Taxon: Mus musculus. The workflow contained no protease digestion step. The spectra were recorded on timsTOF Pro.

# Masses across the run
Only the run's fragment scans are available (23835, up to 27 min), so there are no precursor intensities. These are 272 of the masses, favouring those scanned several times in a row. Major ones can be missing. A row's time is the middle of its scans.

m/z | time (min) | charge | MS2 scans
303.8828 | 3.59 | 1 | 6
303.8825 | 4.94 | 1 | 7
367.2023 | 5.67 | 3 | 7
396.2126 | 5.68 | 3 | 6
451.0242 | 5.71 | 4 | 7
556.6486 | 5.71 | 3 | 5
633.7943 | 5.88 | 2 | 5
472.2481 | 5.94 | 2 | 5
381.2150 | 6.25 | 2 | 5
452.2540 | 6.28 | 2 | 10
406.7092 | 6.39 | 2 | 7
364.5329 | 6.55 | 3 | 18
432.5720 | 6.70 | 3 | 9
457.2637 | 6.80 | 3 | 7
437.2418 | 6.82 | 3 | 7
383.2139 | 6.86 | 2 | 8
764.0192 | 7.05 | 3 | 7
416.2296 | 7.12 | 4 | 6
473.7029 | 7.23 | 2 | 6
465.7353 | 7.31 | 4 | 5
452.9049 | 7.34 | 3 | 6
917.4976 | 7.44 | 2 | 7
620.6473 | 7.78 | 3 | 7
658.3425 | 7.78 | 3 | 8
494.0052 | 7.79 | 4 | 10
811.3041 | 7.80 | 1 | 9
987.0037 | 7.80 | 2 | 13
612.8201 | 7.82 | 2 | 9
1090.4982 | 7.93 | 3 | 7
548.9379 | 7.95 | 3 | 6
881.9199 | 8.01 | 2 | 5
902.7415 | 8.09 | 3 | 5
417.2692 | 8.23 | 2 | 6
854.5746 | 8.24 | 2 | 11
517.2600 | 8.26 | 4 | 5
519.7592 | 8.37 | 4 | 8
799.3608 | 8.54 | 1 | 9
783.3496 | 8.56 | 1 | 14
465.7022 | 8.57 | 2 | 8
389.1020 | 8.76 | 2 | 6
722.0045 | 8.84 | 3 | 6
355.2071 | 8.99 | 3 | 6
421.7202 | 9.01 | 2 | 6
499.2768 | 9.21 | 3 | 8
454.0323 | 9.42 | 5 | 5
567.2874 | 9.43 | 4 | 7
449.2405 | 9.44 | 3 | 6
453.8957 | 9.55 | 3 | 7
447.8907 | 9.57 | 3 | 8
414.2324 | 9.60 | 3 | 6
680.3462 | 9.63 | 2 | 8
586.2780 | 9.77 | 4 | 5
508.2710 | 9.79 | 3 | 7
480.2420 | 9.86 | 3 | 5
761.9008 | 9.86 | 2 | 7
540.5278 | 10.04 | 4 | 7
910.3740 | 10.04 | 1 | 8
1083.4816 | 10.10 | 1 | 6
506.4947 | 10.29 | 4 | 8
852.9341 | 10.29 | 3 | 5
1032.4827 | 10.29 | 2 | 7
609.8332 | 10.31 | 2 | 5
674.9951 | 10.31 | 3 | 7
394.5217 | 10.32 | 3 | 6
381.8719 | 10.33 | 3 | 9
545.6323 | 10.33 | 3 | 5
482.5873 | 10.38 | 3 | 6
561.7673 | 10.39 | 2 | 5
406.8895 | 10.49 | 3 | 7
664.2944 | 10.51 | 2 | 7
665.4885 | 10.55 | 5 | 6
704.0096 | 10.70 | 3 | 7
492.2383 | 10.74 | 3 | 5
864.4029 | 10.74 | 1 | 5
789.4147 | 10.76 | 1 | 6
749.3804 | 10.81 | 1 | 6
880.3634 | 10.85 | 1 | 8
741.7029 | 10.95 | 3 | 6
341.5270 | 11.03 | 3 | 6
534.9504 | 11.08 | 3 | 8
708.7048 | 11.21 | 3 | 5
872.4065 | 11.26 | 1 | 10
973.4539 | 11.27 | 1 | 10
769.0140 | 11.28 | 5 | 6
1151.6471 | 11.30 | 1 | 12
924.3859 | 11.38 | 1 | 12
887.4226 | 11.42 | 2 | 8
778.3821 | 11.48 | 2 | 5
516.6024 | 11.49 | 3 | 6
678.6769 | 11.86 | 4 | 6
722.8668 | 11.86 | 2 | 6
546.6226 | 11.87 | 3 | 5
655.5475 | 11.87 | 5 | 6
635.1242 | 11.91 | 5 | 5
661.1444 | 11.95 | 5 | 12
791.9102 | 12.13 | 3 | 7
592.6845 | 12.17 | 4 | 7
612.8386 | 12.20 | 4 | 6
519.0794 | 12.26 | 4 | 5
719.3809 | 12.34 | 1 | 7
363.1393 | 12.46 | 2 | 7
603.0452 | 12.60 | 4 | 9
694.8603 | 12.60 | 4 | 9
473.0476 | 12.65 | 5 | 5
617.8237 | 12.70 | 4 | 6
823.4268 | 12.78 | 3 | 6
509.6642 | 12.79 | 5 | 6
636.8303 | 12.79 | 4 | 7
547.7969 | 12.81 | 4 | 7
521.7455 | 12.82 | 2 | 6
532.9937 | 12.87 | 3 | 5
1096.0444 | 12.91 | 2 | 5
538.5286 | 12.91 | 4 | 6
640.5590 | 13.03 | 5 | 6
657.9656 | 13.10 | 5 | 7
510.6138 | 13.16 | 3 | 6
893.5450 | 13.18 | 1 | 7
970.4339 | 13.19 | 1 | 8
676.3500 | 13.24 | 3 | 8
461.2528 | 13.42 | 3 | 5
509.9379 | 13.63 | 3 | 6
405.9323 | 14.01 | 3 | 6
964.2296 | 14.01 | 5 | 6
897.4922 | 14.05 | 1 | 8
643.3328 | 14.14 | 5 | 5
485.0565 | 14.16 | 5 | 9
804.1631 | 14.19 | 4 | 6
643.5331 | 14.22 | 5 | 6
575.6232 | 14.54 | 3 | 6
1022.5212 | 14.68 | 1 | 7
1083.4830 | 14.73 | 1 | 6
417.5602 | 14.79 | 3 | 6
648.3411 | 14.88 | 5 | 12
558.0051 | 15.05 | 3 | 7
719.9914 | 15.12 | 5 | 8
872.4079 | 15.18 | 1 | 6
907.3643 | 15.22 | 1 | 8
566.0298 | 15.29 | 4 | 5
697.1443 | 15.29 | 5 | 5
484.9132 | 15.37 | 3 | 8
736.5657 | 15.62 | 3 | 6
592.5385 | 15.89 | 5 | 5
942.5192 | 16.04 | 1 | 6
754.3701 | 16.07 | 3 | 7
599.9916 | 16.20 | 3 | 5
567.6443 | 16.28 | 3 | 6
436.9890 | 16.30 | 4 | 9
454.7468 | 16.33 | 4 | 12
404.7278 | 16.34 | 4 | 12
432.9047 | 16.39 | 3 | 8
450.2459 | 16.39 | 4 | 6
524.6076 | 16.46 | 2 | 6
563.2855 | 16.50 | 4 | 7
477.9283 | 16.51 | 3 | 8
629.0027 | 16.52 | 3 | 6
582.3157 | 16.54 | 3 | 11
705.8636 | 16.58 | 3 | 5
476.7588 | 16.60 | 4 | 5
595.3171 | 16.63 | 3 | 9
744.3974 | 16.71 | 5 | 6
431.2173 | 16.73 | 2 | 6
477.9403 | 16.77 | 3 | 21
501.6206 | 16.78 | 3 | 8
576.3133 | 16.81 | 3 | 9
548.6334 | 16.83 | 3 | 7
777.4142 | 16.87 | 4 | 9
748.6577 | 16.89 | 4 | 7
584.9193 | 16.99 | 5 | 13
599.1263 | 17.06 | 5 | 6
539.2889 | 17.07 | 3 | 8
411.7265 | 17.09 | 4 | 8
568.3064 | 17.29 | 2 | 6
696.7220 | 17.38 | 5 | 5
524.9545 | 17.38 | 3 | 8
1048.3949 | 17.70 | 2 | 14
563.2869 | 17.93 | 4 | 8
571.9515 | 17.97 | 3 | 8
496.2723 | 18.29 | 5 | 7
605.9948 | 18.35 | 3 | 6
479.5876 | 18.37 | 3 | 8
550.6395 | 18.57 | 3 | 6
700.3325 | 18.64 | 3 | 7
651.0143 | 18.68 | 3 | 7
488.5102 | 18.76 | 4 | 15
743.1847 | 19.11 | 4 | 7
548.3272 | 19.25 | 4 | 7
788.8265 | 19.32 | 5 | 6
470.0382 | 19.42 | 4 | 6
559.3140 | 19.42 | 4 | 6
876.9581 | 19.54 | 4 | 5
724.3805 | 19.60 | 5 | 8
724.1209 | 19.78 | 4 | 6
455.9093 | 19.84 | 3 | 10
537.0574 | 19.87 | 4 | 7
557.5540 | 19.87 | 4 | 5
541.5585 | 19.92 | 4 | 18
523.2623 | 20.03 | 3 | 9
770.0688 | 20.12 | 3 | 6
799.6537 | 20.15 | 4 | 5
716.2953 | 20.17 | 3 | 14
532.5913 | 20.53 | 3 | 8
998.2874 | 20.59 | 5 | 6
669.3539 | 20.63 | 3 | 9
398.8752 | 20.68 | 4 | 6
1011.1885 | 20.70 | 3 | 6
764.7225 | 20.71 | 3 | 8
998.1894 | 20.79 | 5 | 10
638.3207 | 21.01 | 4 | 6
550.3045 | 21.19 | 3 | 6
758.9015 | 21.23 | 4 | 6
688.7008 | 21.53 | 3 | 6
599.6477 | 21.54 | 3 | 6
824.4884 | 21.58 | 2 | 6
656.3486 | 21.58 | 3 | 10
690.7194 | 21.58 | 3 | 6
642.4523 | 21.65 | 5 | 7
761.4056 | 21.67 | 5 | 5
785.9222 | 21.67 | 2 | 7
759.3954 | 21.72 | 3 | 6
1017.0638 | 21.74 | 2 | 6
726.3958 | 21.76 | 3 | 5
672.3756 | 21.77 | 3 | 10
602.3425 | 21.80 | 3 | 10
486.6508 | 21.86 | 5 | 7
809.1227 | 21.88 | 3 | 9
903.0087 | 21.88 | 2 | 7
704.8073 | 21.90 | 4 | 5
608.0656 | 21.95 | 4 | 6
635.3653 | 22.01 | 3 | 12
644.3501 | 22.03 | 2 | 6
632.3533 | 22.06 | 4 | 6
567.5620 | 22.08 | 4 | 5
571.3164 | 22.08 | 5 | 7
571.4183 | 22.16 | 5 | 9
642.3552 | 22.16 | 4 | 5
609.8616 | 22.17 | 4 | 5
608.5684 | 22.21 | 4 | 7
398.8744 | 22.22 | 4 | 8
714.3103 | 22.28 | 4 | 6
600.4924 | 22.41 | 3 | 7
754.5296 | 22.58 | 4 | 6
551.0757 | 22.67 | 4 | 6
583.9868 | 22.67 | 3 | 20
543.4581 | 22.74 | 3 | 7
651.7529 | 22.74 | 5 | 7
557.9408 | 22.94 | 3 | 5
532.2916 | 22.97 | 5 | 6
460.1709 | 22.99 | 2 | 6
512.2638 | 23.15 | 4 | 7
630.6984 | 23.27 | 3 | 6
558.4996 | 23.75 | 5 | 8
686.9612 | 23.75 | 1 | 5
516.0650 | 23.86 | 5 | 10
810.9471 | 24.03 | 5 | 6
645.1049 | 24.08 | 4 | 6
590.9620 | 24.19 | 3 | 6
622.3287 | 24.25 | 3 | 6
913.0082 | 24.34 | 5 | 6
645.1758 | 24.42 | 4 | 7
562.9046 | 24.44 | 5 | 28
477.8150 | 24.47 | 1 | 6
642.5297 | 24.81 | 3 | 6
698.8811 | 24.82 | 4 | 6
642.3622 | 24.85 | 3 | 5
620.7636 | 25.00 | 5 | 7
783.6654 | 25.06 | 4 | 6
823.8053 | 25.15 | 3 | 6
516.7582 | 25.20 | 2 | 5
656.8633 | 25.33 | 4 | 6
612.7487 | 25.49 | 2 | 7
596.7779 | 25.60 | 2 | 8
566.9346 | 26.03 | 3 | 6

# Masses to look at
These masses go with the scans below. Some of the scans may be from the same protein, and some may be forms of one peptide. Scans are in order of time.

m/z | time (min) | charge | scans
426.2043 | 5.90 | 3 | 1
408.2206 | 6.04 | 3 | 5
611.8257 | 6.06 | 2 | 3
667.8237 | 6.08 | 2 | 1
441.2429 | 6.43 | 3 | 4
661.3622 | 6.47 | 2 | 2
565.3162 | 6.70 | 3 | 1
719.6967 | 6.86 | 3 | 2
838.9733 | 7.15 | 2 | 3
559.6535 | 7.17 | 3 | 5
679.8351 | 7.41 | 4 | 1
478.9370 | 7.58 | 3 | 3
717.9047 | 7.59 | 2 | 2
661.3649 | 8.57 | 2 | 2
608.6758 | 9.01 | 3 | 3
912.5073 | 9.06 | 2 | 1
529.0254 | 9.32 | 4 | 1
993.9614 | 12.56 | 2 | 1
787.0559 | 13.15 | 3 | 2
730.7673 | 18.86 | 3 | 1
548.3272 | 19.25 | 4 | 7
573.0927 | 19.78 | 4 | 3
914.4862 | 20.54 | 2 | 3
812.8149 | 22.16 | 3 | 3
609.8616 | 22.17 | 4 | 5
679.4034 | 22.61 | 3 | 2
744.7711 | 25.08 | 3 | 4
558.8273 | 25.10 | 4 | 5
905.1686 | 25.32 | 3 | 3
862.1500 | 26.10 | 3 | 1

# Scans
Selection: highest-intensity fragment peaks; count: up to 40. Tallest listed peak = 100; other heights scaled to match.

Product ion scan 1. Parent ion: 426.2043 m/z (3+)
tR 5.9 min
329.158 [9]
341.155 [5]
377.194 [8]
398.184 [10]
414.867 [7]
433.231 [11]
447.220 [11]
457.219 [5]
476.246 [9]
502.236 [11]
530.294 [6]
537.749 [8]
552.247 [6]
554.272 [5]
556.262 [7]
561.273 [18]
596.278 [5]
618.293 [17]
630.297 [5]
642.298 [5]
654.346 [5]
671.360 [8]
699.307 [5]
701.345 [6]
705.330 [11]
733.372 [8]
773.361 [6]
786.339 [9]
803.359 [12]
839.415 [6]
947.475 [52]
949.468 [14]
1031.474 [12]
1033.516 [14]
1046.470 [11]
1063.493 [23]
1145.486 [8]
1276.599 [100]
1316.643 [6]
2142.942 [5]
ID: GRDSRSGSPMAR (highly likely)
From: Myelin basic protein (Mbp, P04370)
Peak annotations: {"377.194": "y3", "561.273": "y5", "618.293": "y6", "705.330": "y7", "1063.493": "y10", "329.158": "b3", "803.359": "b8", "1031.474": "b10", "457.219": "y4-NH3", "1046.470": "y10-NH3", "398.184": "b4-H2O", "554.272": "b5-H2O", "642.298": "b6-NH3", "699.307": "b7-NH3", "786.339": "b8-NH3"}

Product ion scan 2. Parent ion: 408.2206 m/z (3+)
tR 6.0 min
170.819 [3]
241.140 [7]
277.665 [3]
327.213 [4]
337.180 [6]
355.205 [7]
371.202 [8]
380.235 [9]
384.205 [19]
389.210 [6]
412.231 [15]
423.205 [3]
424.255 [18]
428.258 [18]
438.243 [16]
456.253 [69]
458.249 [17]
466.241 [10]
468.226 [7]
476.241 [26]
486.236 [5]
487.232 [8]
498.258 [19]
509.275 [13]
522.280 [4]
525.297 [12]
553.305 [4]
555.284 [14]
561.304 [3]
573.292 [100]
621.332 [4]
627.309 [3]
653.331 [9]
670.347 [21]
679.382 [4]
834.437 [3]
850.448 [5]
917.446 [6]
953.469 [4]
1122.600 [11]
ID: TPRTPPPSQGKG (almost certain)
From: Myelin basic protein (Mbp, P04370)
Peak annotations: {"389.210": "y4", "476.241": "y5", "573.292": "y6", "670.347": "y7", "384.205": "y8^2", "561.304": "y11^2", "355.205": "b3", "456.253": "b4", "553.305": "b5", "834.437": "b8", "371.202": "y4-H2O", "555.284": "y6-H2O", "438.243": "b4-H2O", "327.213": "a3", "428.258": "a4"}

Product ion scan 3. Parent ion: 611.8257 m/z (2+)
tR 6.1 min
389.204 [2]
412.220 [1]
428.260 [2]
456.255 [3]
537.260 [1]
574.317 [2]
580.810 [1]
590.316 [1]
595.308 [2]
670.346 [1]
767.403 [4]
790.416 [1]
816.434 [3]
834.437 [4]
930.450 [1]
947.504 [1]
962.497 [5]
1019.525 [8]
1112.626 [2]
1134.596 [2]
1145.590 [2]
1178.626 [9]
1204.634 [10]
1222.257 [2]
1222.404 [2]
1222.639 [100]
The same neutral mass as scan 2, at another charge and at about the same time. The peaks in common include scan 2's b4, b8 and y7.
ID: TPRTPPPSQGKG (almost certain)
From: Myelin basic protein (Mbp, P04370)
Peak annotations: {"670.346": "y7", "767.403": "y8", "456.255": "b4", "834.437": "b8", "962.497": "b9", "1019.525": "b10", "574.317": "b11^2", "816.434": "b8-H2O", "428.260": "a4"}

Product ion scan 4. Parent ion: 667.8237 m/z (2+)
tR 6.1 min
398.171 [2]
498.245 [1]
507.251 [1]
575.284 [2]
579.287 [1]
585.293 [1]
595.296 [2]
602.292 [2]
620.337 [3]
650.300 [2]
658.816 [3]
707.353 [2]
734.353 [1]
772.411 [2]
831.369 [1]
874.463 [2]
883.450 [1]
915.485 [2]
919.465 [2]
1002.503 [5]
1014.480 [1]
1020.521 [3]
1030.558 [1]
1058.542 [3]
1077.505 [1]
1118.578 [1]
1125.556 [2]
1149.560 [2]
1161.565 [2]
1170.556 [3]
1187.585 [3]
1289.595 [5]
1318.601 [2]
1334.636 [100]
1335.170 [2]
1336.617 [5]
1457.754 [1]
ID: GQETGKKETVEE (almost certain)
From: Glycine--tRNA ligase (Gars1, Q9CZD3)
Peak annotations: {"734.353": "y6", "919.465": "y8", "1020.521": "y9", "1149.560": "y10", "575.284": "y10^2", "1058.542": "b10", "1187.585": "b11", "1002.503": "y9-H2O", "1170.556": "b11-NH3", "585.293": "b11-H2O^2", "658.816": "parent-H2O^2", "1334.636": "parent"}

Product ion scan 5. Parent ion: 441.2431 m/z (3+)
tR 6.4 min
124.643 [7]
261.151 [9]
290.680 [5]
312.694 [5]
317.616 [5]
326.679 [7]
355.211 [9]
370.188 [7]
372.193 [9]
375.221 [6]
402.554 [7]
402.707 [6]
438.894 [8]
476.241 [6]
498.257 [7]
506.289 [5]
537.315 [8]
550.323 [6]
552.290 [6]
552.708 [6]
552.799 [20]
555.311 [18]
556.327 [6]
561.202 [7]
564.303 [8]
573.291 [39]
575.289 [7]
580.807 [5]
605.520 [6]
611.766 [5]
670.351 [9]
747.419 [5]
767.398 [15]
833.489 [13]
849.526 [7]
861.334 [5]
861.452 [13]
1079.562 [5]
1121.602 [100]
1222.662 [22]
Compared with scan 2, this peptide measures about 99.07 Da heavier. The peaks in common include that scan's y5, y6 and y7. Moved by the same mass: scan 2's b4 to 555.311 (b5 here).
ID: VTPRTPPPSQGKG (almost certain)
From: Myelin basic protein (Mbp, P04370)
Peak annotations: {"261.151": "y3", "476.241": "y5", "573.291": "y6", "670.351": "y7", "767.398": "y8", "1121.602": "y11", "1222.662": "y12", "555.311": "b5", "375.221": "b7^2", "372.193": "y4-NH3", "326.679": "y7-H2O^2", "552.290": "y11-H2O^2", "552.799": "y11-NH3^2", "537.315": "b5-H2O"}

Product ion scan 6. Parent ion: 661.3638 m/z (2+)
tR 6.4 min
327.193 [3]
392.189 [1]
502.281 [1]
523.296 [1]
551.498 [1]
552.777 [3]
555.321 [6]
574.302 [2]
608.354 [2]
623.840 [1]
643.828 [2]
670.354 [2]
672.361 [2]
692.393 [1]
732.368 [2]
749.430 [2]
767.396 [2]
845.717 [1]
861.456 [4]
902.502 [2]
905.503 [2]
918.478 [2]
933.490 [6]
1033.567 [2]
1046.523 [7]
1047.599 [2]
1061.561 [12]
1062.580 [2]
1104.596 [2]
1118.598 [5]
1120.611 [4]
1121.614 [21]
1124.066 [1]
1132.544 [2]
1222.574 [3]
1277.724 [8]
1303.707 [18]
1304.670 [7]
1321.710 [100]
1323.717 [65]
Same neutral mass as scan 5, at another charge and at about the same time. The peaks in common include that scan's b5, y7, y8 and y11.
ID: VTPRTPPPSQGKG (almost certain)
From: Myelin basic protein (Mbp, P04370)
Peak annotations: {"670.354": "y7", "767.396": "y8", "1121.614": "y11", "555.321": "b5", "749.430": "b7", "1061.561": "b10", "1118.598": "b11", "623.840": "b12^2", "1104.596": "y11-NH3", "1321.710": "parent"}

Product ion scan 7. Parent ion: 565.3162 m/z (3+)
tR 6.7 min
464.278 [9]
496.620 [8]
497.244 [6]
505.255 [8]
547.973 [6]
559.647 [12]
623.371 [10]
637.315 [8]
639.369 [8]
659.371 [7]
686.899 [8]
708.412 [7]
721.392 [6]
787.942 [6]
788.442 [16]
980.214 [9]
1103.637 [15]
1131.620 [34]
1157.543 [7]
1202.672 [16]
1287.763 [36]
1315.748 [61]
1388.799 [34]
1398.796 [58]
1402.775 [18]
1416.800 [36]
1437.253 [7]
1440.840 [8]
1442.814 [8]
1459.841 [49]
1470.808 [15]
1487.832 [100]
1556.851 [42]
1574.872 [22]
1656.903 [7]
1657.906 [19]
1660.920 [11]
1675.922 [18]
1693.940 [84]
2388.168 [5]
ID: KRPSQRSKYLATAST (about even)
From: Myelin basic protein (Mbp, P04370), if the peptide is right
Peak annotations: {"1131.620": "b9", "1315.748": "b11", "1416.800": "b12", "1487.832": "b13", "1574.872": "b14", "787.942": "b14^2", "1398.796": "b12-H2O", "1470.808": "b13-NH3", "1556.851": "b14-H2O", "1103.637": "a9", "1287.763": "a11", "1388.799": "a12", "1459.841": "a13", "559.647": "parent-NH3^3"}

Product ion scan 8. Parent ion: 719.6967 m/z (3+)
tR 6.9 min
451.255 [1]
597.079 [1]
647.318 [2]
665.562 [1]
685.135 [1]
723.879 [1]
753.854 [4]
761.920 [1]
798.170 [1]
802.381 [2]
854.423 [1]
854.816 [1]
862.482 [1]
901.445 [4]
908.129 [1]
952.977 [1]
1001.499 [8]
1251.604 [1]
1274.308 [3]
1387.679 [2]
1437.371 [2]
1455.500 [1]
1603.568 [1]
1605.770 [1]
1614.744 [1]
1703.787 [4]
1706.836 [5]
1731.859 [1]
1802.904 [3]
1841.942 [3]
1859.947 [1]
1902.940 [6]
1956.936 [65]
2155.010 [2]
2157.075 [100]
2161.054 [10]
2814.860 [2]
ID: SLPQKSQHGRTQDENPVVH (highly likely)
From: Myelin basic protein (Mbp, P04370)
Peak annotations: {"1251.604": "y11", "802.381": "y14^2", "1731.859": "y15", "1859.947": "y16", "1956.936": "y17", "1706.836": "b15", "1902.940": "b17", "1001.499": "b18^2", "2157.075": "parent"}

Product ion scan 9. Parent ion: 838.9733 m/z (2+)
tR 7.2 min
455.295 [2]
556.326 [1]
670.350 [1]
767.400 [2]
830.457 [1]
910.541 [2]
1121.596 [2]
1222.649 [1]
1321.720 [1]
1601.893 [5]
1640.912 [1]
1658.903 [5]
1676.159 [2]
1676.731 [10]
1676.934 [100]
Compared with scan 6, the neutral mass is about 355.22 Da heavier. Shared peaks include scan 6's y7, y8 and y11. Moved by the same mass: scan 6's b5 to 910.541 (b8 here).
ID: KNIVTPRTPPPSQGKG (highly likely)
From: Myelin basic protein (Mbp, P04370)
Peak annotations: {"670.350": "y7", "767.400": "y8", "1121.596": "y11", "1222.649": "y12", "1321.720": "y13", "455.295": "b4", "910.541": "b8", "1601.893": "b15", "830.457": "parent-NH3^2", "1676.934": "parent"}

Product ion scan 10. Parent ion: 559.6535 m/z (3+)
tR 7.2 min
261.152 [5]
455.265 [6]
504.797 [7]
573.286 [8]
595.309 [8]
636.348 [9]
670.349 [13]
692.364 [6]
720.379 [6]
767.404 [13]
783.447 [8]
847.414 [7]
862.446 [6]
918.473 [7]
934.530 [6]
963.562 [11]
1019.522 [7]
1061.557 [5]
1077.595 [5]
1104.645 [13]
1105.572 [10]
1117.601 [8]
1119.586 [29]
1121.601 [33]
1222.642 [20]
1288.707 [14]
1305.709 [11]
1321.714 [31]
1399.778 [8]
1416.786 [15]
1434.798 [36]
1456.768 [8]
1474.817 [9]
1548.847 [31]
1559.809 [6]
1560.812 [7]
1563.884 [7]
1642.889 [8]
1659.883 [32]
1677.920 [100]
Same neutral mass as scan 9, at another charge and at about the same time. The peaks in common include that scan's y7, y8, y11, y12 and y13.
ID: KNIVTPRTPPPSQGKG (almost certain)
From: Myelin basic protein (Mbp, P04370)
Peak annotations: {"261.152": "y3", "670.349": "y7", "767.404": "y8", "1121.601": "y11", "1222.642": "y12", "1321.714": "y13", "1434.798": "y14", "1548.847": "y15", "1104.645": "b10", "1416.786": "b13", "636.348": "b12-NH3^2", "1456.768": "b14-NH3"}

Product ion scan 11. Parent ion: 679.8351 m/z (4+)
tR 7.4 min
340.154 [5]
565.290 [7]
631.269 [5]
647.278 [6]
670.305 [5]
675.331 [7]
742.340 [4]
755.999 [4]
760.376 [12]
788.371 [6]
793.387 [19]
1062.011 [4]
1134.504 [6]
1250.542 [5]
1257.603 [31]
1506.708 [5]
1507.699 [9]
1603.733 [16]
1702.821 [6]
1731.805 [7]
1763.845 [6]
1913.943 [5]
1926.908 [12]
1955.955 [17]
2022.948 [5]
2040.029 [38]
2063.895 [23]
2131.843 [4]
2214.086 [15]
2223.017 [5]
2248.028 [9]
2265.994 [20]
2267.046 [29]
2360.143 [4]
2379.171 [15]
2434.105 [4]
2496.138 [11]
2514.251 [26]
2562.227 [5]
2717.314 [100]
ID: TTHYGSLPQKSQHGRTQDENPVVH (highly likely)
From: Myelin basic protein (Mbp, P04370)
Peak annotations: {"1603.733": "y14", "2214.086": "y20", "2514.251": "y22", "1257.603": "y22^2", "340.154": "b3", "647.278": "b6", "760.376": "b7", "2022.948": "b18", "788.371": "b21^3", "793.387": "y14-H2O^2", "2360.143": "y21-NH3", "742.340": "b7-H2O", "2248.028": "b20-H2O", "675.331": "parent-H2O^4"}

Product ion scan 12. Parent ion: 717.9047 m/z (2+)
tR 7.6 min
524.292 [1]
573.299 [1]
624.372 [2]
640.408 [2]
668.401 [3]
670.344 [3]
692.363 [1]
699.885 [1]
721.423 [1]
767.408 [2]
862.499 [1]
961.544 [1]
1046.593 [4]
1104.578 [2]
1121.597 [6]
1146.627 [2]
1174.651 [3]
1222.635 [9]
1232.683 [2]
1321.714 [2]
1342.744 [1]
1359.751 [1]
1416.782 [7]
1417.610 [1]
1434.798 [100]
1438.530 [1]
Against scan 6, the neutral mass is about 113.08 Da heavier. Shared peaks include scan 6's y7, y8 and y11. Moved by the same mass: that scan's b5 to 668.401 (b6 here), b7 to 862.499 (b8 here), b10 to 1174.651 (b11 here).
ID: IVTPRTPPPSQGKG (almost certain)
From: Myelin basic protein (Mbp, P04370)
Peak annotations: {"573.299": "y6", "670.344": "y7", "767.408": "y8", "1121.597": "y11", "1222.635": "y12", "1321.714": "y13", "668.401": "b6", "862.499": "b8", "1046.593": "b10", "1174.651": "b11", "1359.751": "b13", "1104.578": "y11-NH3", "1342.744": "b13-NH3", "640.408": "a6", "1434.798": "parent"}

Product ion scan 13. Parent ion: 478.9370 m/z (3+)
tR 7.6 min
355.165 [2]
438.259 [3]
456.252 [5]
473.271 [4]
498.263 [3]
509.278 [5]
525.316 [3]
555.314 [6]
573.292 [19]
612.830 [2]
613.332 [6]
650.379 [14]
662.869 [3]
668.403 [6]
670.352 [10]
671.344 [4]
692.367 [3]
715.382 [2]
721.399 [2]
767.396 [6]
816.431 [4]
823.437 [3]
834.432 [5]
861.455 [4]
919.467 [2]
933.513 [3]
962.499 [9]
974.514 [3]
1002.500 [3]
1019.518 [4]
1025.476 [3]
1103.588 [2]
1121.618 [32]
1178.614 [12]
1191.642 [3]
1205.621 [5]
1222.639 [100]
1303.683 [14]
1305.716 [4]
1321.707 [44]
The same neutral mass as scan 12, at another charge and at about the same time. Recurring here: scan 12's b6, y6, y8, y12 and y13.
ID: IVTPRTPPPSQGKG (highly likely)
From: Myelin basic protein (Mbp, P04370)
Peak annotations: {"573.292": "y6", "767.396": "y8", "1222.639": "y12", "1321.707": "y13", "668.403": "b6", "1103.588": "y11-H2O", "1205.621": "y12-NH3", "456.252": "internal TPRT", "498.263": "internal PSQGK"}

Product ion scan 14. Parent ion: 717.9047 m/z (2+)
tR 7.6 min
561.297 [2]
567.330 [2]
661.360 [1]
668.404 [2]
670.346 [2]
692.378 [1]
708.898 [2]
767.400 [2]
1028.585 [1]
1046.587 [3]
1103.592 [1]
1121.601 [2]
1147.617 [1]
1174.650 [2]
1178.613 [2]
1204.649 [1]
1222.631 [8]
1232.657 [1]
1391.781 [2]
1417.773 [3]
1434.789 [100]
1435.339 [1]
Same precursor as scan 12 and at about the same time. The peaks in common include scan 12's b6, b10, b11, y7, y8 and y11.
ID: IVTPRTPPPSQGKG (almost certain)
From: Myelin basic protein (Mbp, P04370)
Peak annotations: {"670.346": "y7", "767.400": "y8", "1121.601": "y11", "561.297": "y11^2", "661.360": "y13^2", "668.404": "b6", "1046.587": "b10", "1174.650": "b11", "1103.592": "y11-H2O", "1028.585": "b10-H2O", "708.898": "parent-H2O^2", "1434.789": "parent"}

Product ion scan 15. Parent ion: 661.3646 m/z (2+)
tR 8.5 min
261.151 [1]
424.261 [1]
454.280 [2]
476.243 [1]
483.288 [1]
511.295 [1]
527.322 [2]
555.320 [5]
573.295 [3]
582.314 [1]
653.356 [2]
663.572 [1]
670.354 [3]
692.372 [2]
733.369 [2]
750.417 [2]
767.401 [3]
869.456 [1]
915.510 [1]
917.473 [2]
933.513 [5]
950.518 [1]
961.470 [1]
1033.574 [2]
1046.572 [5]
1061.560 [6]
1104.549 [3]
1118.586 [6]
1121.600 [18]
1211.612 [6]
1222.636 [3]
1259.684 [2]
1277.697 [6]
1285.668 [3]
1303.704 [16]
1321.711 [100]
The same precursor as scan 6, but 2 min later. Shared peaks include that scan's b5, b10, b11, y7, y8 and y11.
ID: VTPRTPPPSQGKG (almost certain)
From: Myelin basic protein (Mbp, P04370)
Peak annotations: {"261.151": "y3", "476.243": "y5", "573.295": "y6", "670.354": "y7", "767.401": "y8", "1121.600": "y11", "1222.636": "y12", "454.280": "b4", "555.320": "b5", "933.513": "b9", "1061.560": "b10", "1118.586": "b11", "915.510": "b9-H2O", "1033.574": "a10", "1321.711": "parent"}

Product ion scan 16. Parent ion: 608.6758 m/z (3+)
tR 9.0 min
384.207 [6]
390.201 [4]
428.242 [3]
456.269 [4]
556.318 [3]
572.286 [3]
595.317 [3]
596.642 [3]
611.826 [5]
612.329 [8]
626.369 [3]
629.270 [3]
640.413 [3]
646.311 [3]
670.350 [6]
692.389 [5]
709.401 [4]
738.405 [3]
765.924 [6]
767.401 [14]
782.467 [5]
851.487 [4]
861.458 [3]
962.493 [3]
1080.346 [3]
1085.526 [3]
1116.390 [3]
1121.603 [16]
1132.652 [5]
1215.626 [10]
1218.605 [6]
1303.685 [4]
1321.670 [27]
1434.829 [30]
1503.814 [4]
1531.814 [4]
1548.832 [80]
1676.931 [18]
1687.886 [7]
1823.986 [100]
Compared with scan 10, this peptide measures about 147.07 Da heavier. The peaks in common include that scan's y7, y8, y11, y14 and y15.
ID: FKNIVTPRTPPPSQGKG (almost certain)
From: Myelin basic protein (Mbp, P04370)
Peak annotations: {"670.350": "y7", "767.401": "y8", "384.207": "y8^2", "1121.603": "y11", "611.826": "y12^2", "1434.829": "y14", "1548.832": "y15", "1676.931": "y16", "626.369": "b11^2", "1531.814": "y15-NH3", "765.924": "y15-H2O^2", "782.467": "b7-H2O", "709.401": "b13-H2O^2", "595.317": "internal PPSQGK", "612.329": "y12^2+i"}

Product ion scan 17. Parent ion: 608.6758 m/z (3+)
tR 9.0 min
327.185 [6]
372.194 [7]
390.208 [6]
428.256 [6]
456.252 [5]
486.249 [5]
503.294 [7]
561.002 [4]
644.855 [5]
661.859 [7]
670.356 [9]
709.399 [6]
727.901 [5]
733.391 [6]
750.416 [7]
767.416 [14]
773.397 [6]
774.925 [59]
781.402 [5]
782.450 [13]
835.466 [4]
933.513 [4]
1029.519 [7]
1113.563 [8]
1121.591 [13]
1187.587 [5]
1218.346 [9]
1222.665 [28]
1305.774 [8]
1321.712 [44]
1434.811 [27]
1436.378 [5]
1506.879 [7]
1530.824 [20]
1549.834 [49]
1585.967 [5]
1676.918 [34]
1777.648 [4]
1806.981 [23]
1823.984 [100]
Same precursor as scan 16 and at about the same time. Shared peaks include that scan's y7, y8, y11, y14 and y16.
ID: FKNIVTPRTPPPSQGKG (almost certain)
From: Myelin basic protein (Mbp, P04370)
Peak annotations: {"670.356": "y7", "767.416": "y8", "1121.591": "y11", "1222.665": "y12", "1321.712": "y13", "1434.811": "y14", "774.925": "y15^2", "1676.918": "y16", "390.208": "b3", "503.294": "b4", "782.450": "b14^2", "372.194": "y4-NH3", "1530.824": "y15-H2O", "709.399": "b13-H2O^2", "456.252": "internal TPRT"}

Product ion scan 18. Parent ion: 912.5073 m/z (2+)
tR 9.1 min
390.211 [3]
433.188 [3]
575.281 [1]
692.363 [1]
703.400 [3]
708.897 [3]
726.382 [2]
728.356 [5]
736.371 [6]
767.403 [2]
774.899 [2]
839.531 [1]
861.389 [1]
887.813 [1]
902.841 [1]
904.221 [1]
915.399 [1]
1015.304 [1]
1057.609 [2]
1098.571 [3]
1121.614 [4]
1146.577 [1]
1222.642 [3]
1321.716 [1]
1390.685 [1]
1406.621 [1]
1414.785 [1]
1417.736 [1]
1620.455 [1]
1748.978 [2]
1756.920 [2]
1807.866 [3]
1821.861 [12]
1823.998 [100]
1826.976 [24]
Same neutral mass as scan 17, at another charge and at about the same time. Recurring here: scan 17's b3, y8, y11, y12 and y13.
ID: FKNIVTPRTPPPSQGKG (highly likely)
From: Myelin basic protein (Mbp, P04370)
Peak annotations: {"767.403": "y8", "1121.614": "y11", "1222.642": "y12", "1321.716": "y13", "390.211": "b3", "703.400": "b6", "1057.609": "b9", "1748.978": "b16", "708.897": "y14-H2O^2", "1823.998": "parent"}

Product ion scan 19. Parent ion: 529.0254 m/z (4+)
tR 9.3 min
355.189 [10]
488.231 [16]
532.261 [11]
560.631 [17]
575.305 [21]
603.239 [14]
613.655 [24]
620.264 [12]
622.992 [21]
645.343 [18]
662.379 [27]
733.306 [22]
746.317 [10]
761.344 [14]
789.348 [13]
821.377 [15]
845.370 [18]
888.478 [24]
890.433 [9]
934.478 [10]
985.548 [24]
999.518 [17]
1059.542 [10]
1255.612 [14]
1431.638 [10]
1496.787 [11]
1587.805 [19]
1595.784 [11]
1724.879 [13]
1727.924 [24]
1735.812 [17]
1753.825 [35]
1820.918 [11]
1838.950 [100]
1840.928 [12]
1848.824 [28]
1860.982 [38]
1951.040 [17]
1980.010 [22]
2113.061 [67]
ID: DHARHGFLPRHRDTGILD (highly likely)
From: Myelin basic protein (Mbp, P04370)
Peak annotations: {"1496.787": "y13", "1860.982": "y16", "999.518": "y17^2", "821.377": "b7", "934.478": "b8", "1595.784": "b13", "622.992": "b16^3", "1980.010": "b17", "2113.061": "parent"}

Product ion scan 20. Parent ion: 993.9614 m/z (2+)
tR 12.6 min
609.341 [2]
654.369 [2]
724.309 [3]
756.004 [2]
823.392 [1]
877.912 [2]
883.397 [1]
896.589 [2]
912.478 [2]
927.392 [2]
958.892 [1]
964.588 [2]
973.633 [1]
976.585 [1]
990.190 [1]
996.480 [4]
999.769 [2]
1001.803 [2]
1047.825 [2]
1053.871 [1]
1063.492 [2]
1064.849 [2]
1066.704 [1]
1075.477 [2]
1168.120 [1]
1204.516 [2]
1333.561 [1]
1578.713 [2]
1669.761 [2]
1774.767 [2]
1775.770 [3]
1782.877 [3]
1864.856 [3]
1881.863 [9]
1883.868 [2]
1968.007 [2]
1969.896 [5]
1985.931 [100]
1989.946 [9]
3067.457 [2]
ID: VIQEALEEHDKNGDGFVS (highly likely)
From: Reticulocalbin-2 (Rcn2, Q8BP92)
Peak annotations: {"823.392": "y8", "1075.477": "y10", "1204.516": "y11", "1333.561": "y12", "1774.767": "y16", "654.369": "b6", "912.478": "b8", "1578.713": "b14", "1881.863": "b17", "883.397": "b16-NH3^2", "1864.856": "b17-NH3", "1775.770": "y16+i"}

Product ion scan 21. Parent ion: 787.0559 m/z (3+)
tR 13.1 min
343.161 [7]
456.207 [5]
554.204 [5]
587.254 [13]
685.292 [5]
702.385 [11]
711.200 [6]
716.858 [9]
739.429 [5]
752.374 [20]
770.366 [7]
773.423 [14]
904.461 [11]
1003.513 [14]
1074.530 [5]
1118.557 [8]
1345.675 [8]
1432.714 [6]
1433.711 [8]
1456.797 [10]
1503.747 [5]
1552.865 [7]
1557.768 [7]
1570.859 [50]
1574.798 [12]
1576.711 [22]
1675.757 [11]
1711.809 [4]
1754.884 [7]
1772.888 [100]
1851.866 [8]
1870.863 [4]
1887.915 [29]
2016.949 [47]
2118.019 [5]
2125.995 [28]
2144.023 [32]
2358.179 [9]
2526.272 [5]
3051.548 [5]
ID: TIQEDPTAASGGLDVMASQKRPS (almost certain)
From: Myelin basic protein (Mbp, P04370)
Peak annotations: {"702.385": "y6", "773.423": "y7", "904.461": "y8", "1118.557": "y10", "1345.675": "y13", "1432.714": "y14", "716.858": "y14^2", "1503.747": "y15", "752.374": "y15^2", "1574.798": "y16", "1772.888": "y18", "1887.915": "y19", "2016.949": "y20", "1557.768": "y16-NH3", "1754.884": "y18-H2O", "343.161": "internal GGLD", "1433.711": "y14+i"}

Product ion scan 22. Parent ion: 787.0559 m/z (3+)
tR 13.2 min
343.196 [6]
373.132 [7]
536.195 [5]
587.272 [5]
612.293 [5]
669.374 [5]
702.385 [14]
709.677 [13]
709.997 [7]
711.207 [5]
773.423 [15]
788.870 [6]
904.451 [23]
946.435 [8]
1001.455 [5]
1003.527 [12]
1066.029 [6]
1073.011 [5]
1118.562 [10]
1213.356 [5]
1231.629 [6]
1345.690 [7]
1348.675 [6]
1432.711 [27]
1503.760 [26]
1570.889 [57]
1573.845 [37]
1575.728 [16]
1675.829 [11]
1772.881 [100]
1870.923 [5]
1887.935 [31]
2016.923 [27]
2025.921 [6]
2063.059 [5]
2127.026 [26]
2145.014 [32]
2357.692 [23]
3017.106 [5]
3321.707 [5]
The same precursor as scan 21 and at about the same time. Recurring here: scan 21's y7, y8, y10, y13, y14, y15, y18 and y19.
ID: TIQEDPTAASGGLDVMASQKRPS (almost certain)
From: Myelin basic protein (Mbp, P04370)
Peak annotations: {"702.385": "y6", "773.423": "y7", "904.451": "y8", "1003.527": "y9", "1118.562": "y10", "1231.629": "y11", "1345.690": "y13", "1432.711": "y14", "1503.760": "y15", "1675.829": "y17", "1772.881": "y18", "1887.935": "y19", "2145.014": "y21", "1073.011": "y21^2", "343.196": "b3", "587.272": "b5", "1870.923": "y19-NH3", "2127.026": "y21-H2O", "373.132": "internal QED"}

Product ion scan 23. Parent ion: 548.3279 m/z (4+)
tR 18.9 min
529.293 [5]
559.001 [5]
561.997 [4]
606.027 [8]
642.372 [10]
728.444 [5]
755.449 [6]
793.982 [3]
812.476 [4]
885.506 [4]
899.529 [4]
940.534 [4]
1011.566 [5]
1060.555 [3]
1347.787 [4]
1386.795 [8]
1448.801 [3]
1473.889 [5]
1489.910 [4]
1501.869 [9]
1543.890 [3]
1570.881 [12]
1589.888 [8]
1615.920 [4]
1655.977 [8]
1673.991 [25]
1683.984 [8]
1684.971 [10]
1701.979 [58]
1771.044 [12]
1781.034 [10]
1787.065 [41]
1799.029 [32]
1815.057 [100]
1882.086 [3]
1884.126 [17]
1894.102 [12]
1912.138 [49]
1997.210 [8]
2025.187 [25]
ID: MLRQILGQAKKHPSLIPLF (almost certain)
From: Cytochrome c oxidase subunit NDUFA4 (Ndufa4, Q62425)
Peak annotations: {"529.293": "b4", "642.372": "b5", "755.449": "b6", "812.476": "b7", "940.534": "b8", "1011.566": "b9", "1501.869": "b13", "1701.979": "b15", "1815.057": "b16", "1912.138": "b17", "2025.187": "b18", "1386.795": "b12-H2O", "1570.881": "b14-H2O", "1683.984": "b15-H2O", "1684.971": "b15-NH3", "899.529": "b16-NH3^2", "1894.102": "b17-H2O", "1673.991": "a15", "1787.065": "a16", "1884.126": "a17", "1997.210": "a18"}

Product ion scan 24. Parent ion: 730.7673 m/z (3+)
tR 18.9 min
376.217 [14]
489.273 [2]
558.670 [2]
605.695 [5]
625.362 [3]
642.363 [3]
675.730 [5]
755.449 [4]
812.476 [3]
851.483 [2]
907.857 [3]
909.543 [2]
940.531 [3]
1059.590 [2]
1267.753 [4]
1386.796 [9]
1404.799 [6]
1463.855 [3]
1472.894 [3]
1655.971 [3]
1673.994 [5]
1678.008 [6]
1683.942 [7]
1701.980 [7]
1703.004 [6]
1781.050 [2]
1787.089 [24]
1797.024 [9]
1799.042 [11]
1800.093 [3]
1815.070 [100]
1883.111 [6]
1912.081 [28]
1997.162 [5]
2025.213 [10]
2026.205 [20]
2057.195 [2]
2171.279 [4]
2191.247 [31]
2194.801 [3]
The same neutral mass as scan 23, in a different charge state and at about the same time. The peaks in common include that scan's b5, b6, b7, b8, b15, b16 and b18.
ID: MLRQILGQAKKHPSLIPLF (almost certain)
From: Cytochrome c oxidase subunit NDUFA4 (Ndufa4, Q62425)
Peak annotations: {"376.217": "y3", "642.363": "b5", "755.449": "b6", "812.476": "b7", "940.531": "b8", "1267.753": "b11", "1404.799": "b12", "1701.980": "b15", "851.483": "b15^2", "1815.070": "b16", "1912.081": "b17", "2025.213": "b18", "1386.796": "b12-H2O", "1683.942": "b15-H2O", "1797.024": "b16-H2O", "2026.205": "b18+i"}

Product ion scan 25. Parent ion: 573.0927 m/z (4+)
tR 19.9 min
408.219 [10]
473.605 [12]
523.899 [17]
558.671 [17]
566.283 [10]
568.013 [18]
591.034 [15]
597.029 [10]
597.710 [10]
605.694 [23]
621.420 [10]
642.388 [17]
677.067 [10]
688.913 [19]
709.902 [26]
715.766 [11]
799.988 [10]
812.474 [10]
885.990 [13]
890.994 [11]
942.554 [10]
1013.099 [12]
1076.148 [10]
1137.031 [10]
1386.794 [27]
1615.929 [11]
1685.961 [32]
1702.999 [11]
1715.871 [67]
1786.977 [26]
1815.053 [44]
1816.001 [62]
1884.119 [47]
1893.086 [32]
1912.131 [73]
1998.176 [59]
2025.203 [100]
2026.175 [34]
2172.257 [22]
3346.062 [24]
Compared with scan 23, the neutral mass is about 99.06 Da heavier. Shared peaks include that scan's b7, b16, b17 and b18.
ID: MLRQILGQAKKHPSLIPLFV (highly likely)
From: Cytochrome c oxidase subunit NDUFA4 (Ndufa4, Q62425)
Peak annotations: {"642.388": "b5", "812.474": "b7", "568.013": "b15^3", "1815.053": "b16", "605.694": "b16^3", "1912.131": "b17", "2025.203": "b18", "1013.099": "b18^2", "2172.257": "b19", "1386.794": "b12-H2O", "1884.119": "a17"}

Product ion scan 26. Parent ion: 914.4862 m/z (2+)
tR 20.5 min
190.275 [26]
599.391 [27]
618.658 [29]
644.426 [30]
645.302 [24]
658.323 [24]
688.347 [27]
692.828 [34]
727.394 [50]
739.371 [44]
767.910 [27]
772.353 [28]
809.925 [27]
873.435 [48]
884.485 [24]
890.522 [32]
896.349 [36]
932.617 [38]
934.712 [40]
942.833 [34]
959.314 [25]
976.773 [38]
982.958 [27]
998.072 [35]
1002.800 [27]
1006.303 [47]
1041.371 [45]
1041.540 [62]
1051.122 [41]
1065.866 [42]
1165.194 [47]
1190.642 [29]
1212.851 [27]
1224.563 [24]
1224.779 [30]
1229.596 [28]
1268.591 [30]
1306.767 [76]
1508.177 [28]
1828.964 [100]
ID: no reliable match

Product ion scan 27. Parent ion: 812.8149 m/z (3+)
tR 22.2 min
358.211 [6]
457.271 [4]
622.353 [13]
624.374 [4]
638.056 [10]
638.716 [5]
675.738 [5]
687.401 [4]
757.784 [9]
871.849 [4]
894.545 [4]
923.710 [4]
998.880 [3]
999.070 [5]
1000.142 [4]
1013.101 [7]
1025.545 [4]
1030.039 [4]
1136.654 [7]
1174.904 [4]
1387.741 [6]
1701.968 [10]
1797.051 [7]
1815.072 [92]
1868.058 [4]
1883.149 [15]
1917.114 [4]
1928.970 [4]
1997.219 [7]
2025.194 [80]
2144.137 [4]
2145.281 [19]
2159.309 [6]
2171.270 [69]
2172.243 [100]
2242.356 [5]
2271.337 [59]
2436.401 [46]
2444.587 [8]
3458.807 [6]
Against scan 25, the neutral mass is about 147.08 Da heavier. Recurring here: scan 25's b16, b18, b18^2 and b19.
ID: MLRQILGQAKKHPSLIPLFVF (highly likely)
From: Cytochrome c oxidase subunit NDUFA4 (Ndufa4, Q62425)
Peak annotations: {"622.353": "y5", "1701.968": "b15", "1815.072": "b16", "2025.194": "b18", "1013.101": "b18^2", "2172.243": "b19", "2271.337": "b20", "624.374": "b5-H2O", "1797.051": "b16-H2O", "2436.401": "parent", "358.211": "internal PLF"}

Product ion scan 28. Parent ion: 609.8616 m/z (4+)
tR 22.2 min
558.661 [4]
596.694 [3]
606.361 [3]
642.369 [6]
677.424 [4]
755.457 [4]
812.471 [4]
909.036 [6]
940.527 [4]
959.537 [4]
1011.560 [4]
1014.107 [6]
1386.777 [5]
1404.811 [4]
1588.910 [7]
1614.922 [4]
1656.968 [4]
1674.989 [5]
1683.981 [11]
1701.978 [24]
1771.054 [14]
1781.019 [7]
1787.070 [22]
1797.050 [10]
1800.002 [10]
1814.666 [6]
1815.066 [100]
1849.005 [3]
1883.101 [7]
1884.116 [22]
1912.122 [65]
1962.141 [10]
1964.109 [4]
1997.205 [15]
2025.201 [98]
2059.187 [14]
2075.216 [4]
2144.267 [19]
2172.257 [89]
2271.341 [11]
Same neutral mass as scan 27, at another charge and at about the same time. Shared peaks include that scan's b15, b16, b18, b19 and b20.
ID: MLRQILGQAKKHPSLIPLFVF (almost certain)
From: Cytochrome c oxidase subunit NDUFA4 (Ndufa4, Q62425)
Peak annotations: {"642.369": "b5", "755.457": "b6", "812.471": "b7", "940.527": "b8", "1011.560": "b9", "1404.811": "b12", "1588.910": "b14", "1701.978": "b15", "1815.066": "b16", "1912.122": "b17", "2025.201": "b18", "2172.257": "b19", "2271.341": "b20", "1683.981": "b15-H2O", "1797.050": "b16-H2O", "1787.070": "a16", "1884.116": "a17", "1997.205": "a18", "2144.267": "a19"}

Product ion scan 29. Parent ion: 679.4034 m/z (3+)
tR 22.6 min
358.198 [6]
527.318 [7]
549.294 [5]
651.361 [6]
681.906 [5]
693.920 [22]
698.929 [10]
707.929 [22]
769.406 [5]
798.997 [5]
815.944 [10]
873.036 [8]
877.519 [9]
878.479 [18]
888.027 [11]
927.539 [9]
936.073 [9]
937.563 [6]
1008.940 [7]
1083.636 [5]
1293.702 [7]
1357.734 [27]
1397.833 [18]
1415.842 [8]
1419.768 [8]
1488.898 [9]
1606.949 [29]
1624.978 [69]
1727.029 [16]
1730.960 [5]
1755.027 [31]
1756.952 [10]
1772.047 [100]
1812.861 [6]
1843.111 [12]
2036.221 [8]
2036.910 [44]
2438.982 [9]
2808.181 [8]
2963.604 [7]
ID: QILGQAKKHPSLIPLFVF (about even)
From: Cytochrome c oxidase subunit NDUFA4 (Ndufa4, Q62425), if the peptide is right
Peak annotations: {"707.929": "b13^2", "1624.978": "b15", "1772.047": "b16", "936.073": "b17^2", "1083.636": "b10-H2O", "1397.833": "b13-NH3", "698.929": "b13-H2O^2", "1606.949": "b15-H2O", "1755.027": "b16-NH3", "877.519": "b16-H2O^2", "927.539": "b17-NH3^2"}

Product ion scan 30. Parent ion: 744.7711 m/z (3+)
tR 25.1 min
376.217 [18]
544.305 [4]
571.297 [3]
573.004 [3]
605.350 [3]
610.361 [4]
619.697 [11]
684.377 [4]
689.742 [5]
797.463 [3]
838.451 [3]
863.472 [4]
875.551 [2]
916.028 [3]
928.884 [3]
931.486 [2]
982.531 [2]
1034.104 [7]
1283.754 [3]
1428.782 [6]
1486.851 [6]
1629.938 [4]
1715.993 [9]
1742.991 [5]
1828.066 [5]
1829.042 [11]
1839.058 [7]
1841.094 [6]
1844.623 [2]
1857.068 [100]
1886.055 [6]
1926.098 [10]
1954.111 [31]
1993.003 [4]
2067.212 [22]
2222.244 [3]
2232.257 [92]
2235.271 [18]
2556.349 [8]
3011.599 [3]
Relative to scan 23, this peptide measures about 42.01 Da heavier. Shifted by that mass: that scan's b4 to 571.297, b5 to 684.377, b6 to 797.463, b8 to 982.531, b16 to 1857.068.
ID: (+42.01)-MLRQILGQAKKHPSLIPLF (highly likely)
From: Cytochrome c oxidase subunit NDUFA4 (Ndufa4, Q62425)
Peak annotations: {"376.217": "y3", "571.297": "b4", "684.377": "b5", "797.463": "b6", "982.531": "b8", "1857.068": "b16", "1954.111": "b17", "2067.212": "b18", "1034.104": "b18^2", "1428.782": "b12-H2O", "1839.058": "b16-H2O"}

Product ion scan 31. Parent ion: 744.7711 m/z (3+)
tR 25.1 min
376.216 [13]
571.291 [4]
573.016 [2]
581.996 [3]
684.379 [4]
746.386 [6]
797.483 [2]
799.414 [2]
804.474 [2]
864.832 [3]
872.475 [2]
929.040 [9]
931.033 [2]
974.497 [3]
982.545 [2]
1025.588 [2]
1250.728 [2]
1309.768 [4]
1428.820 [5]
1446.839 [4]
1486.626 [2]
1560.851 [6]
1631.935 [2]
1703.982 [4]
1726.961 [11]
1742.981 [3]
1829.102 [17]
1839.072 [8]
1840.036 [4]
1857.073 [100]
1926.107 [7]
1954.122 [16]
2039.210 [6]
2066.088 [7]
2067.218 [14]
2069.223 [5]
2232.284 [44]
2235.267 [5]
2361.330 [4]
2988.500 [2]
The same precursor as scan 30 and at about the same time. Recurring here: scan 30's b4, b5, b8, b16, b17, b18 and y3.
ID: (+42.01)-MLRQILGQAKKHPSLIPLF (almost certain)
From: Cytochrome c oxidase subunit NDUFA4 (Ndufa4, Q62425)
Peak annotations: {"376.216": "y3", "1250.728": "y11", "571.291": "b4", "684.379": "b5", "982.545": "b8", "1309.768": "b11", "1446.839": "b12", "1857.073": "b16", "929.040": "b16^2", "1954.122": "b17", "2067.218": "b18", "1428.820": "b12-H2O", "1726.961": "b15-NH3", "1839.072": "b16-H2O", "1840.036": "b16-NH3", "1025.588": "b18-NH3^2", "2039.210": "a18", "2232.284": "parent"}

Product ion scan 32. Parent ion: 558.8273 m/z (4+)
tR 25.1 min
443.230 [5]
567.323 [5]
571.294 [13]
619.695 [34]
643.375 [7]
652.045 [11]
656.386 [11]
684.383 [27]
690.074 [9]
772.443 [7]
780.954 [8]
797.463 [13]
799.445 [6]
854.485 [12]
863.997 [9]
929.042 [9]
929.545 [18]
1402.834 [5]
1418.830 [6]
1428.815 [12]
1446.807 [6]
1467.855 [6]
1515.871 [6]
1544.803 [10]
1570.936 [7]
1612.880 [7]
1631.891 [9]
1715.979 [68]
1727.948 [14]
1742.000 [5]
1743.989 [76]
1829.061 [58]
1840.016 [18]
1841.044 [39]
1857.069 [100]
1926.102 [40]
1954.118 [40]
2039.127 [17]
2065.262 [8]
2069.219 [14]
The same neutral mass as scan 30, at another charge and at about the same time. Recurring here: scan 30's b4, b5, b6, b16 and b17.
ID: (+42.01)-MLRQILGQAKKHPSLIPLF (highly likely)
From: Cytochrome c oxidase subunit NDUFA4 (Ndufa4, Q62425)
Peak annotations: {"571.294": "b4", "684.383": "b5", "797.463": "b6", "854.485": "b7", "1446.807": "b12", "772.443": "b13^2", "1743.989": "b15", "1857.069": "b16", "929.042": "b16^2", "619.695": "b16^3", "1954.118": "b17", "652.045": "b17^3", "1428.815": "b12-H2O", "1612.880": "b14-H2O", "656.386": "a5", "1418.830": "a12", "929.545": "b16^2+i"}

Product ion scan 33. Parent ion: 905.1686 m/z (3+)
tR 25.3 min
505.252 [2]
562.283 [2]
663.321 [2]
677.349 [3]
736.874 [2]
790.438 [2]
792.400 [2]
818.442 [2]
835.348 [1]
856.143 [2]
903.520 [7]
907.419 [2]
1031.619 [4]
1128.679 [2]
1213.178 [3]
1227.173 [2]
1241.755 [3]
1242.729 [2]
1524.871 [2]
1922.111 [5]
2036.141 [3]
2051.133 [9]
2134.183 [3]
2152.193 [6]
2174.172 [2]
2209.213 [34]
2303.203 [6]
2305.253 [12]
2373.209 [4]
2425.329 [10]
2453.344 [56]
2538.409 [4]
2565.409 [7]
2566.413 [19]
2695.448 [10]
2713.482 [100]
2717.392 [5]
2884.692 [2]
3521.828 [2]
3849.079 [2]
ID: (+42.01)-ALLAEHLLKPLPADRQIETGPFLE (almost certain)
From: Glycolipid transfer protein (Gltp, Q9JL62)
Peak annotations: {"505.252": "y4", "562.283": "y5", "663.321": "y6", "736.874": "y13^2", "2174.172": "y19", "2303.203": "y20", "677.349": "b6", "790.438": "b7", "903.520": "b8", "1031.619": "b9", "1128.679": "b10", "1241.755": "b11", "1524.871": "b14", "1922.111": "b17", "2051.133": "b18", "2152.193": "b19", "2209.213": "b20", "2453.344": "b22", "1227.173": "b22^2", "2566.413": "b23", "2134.183": "b19-H2O", "2425.329": "a22", "2538.409": "a23", "2713.482": "parent"}

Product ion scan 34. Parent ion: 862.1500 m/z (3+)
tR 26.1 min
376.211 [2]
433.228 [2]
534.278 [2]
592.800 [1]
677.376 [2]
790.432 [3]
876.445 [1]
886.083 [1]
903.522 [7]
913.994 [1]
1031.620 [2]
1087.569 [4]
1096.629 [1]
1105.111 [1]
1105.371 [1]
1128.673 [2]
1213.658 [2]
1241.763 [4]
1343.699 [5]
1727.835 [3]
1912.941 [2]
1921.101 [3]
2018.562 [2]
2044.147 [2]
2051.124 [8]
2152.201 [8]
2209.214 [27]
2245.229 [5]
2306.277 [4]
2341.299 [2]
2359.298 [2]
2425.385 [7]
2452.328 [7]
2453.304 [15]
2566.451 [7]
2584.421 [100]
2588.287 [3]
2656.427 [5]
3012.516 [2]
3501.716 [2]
Against scan 33, this peptide measures about 129.06 Da lighter. Recurring here: scan 33's b8, b9, b10, b11, b18, b19, b20 and b22.
ID: (+42.01)-ALLAEHLLKPLPADRQIETGPFL (highly likely)
From: Glycolipid transfer protein (Gltp, Q9JL62)
Peak annotations: {"1343.699": "y12", "2245.229": "y20", "790.432": "b7", "903.522": "b8", "1031.620": "b9", "1128.673": "b10", "1241.763": "b11", "2051.124": "b18", "2152.201": "b19", "2209.214": "b20", "1105.111": "b20^2", "2306.277": "b21", "2453.304": "b22", "2341.299": "y21-NH3", "2584.421": "parent"}

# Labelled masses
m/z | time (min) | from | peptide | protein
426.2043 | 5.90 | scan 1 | GRDSRSGSPMAR | Mbp
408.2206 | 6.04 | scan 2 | TPRTPPPSQGKG | Mbp
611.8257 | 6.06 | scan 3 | TPRTPPPSQGKG | Mbp
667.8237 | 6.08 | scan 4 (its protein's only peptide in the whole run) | GQETGKKETVEE | Gars1 (rests on one peptide)
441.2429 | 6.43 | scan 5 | VTPRTPPPSQGKG | Mbp
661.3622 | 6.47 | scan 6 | VTPRTPPPSQGKG | Mbp
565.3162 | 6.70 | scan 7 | KRPSQRSKYLATAST (only a guess) | Mbp, if the peptide is right
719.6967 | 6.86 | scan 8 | SLPQKSQHGRTQDENPVVH | Mbp
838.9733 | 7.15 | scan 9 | KNIVTPRTPPPSQGKG | Mbp
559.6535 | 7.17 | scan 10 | KNIVTPRTPPPSQGKG | Mbp
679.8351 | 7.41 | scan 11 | TTHYGSLPQKSQHGRTQDENPVVH | Mbp
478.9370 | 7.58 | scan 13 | IVTPRTPPPSQGKG | Mbp
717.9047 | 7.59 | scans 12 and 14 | IVTPRTPPPSQGKG | Mbp
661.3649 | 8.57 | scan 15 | VTPRTPPPSQGKG | Mbp
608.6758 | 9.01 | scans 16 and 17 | FKNIVTPRTPPPSQGKG | Mbp
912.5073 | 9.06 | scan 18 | FKNIVTPRTPPPSQGKG | Mbp
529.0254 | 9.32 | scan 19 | DHARHGFLPRHRDTGILD | Mbp
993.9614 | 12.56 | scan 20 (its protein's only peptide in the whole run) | VIQEALEEHDKNGDGFVS | Rcn2 (rests on one peptide)
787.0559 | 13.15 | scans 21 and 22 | TIQEDPTAASGGLDVMASQKRPS | Mbp
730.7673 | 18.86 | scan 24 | MLRQILGQAKKHPSLIPLF | Ndufa4
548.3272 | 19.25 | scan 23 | MLRQILGQAKKHPSLIPLF | Ndufa4
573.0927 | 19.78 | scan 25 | MLRQILGQAKKHPSLIPLFV | Ndufa4
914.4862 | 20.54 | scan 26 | no label | -
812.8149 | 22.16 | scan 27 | MLRQILGQAKKHPSLIPLFVF | Ndufa4
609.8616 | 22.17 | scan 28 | MLRQILGQAKKHPSLIPLFVF | Ndufa4
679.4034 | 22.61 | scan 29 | QILGQAKKHPSLIPLFVF (uncertain) | Ndufa4, if the peptide is right
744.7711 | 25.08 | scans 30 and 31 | (+42.01)-MLRQILGQAKKHPSLIPLF | Ndufa4
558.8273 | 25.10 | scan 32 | (+42.01)-MLRQILGQAKKHPSLIPLF | Ndufa4
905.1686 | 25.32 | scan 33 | (+42.01)-ALLAEHLLKPLPADRQIETGPFLE | Gltp
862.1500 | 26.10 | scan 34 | (+42.01)-ALLAEHLLKPLPADRQIETGPFL | Gltp

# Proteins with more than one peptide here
- Scans 1, 2, 3, 5, 6, 8, 9, 10, 11, 12, 13, 14, 15, 16, 17, 18, 19, 21 and 22: 10 peptides of Myelin basic protein (Mbp, P04370). These scans cover residues 119-141, 154-171, 196-219 and 221-249 of its 250 residues. Scan 7 may belong here too.
- Scans 23, 24, 25, 27, 28, 30, 31 and 32: 3 peptides of Cytochrome c oxidase subunit NDUFA4 (Ndufa4, Q62425). These scans cover residues 1-21 of its 82 residues. Scan 29 may belong here too.
- Scans 33 and 34: 2 peptides of Glycolipid transfer protein (Gltp, Q9JL62). These scans cover residues 2-25 of its 209 residues.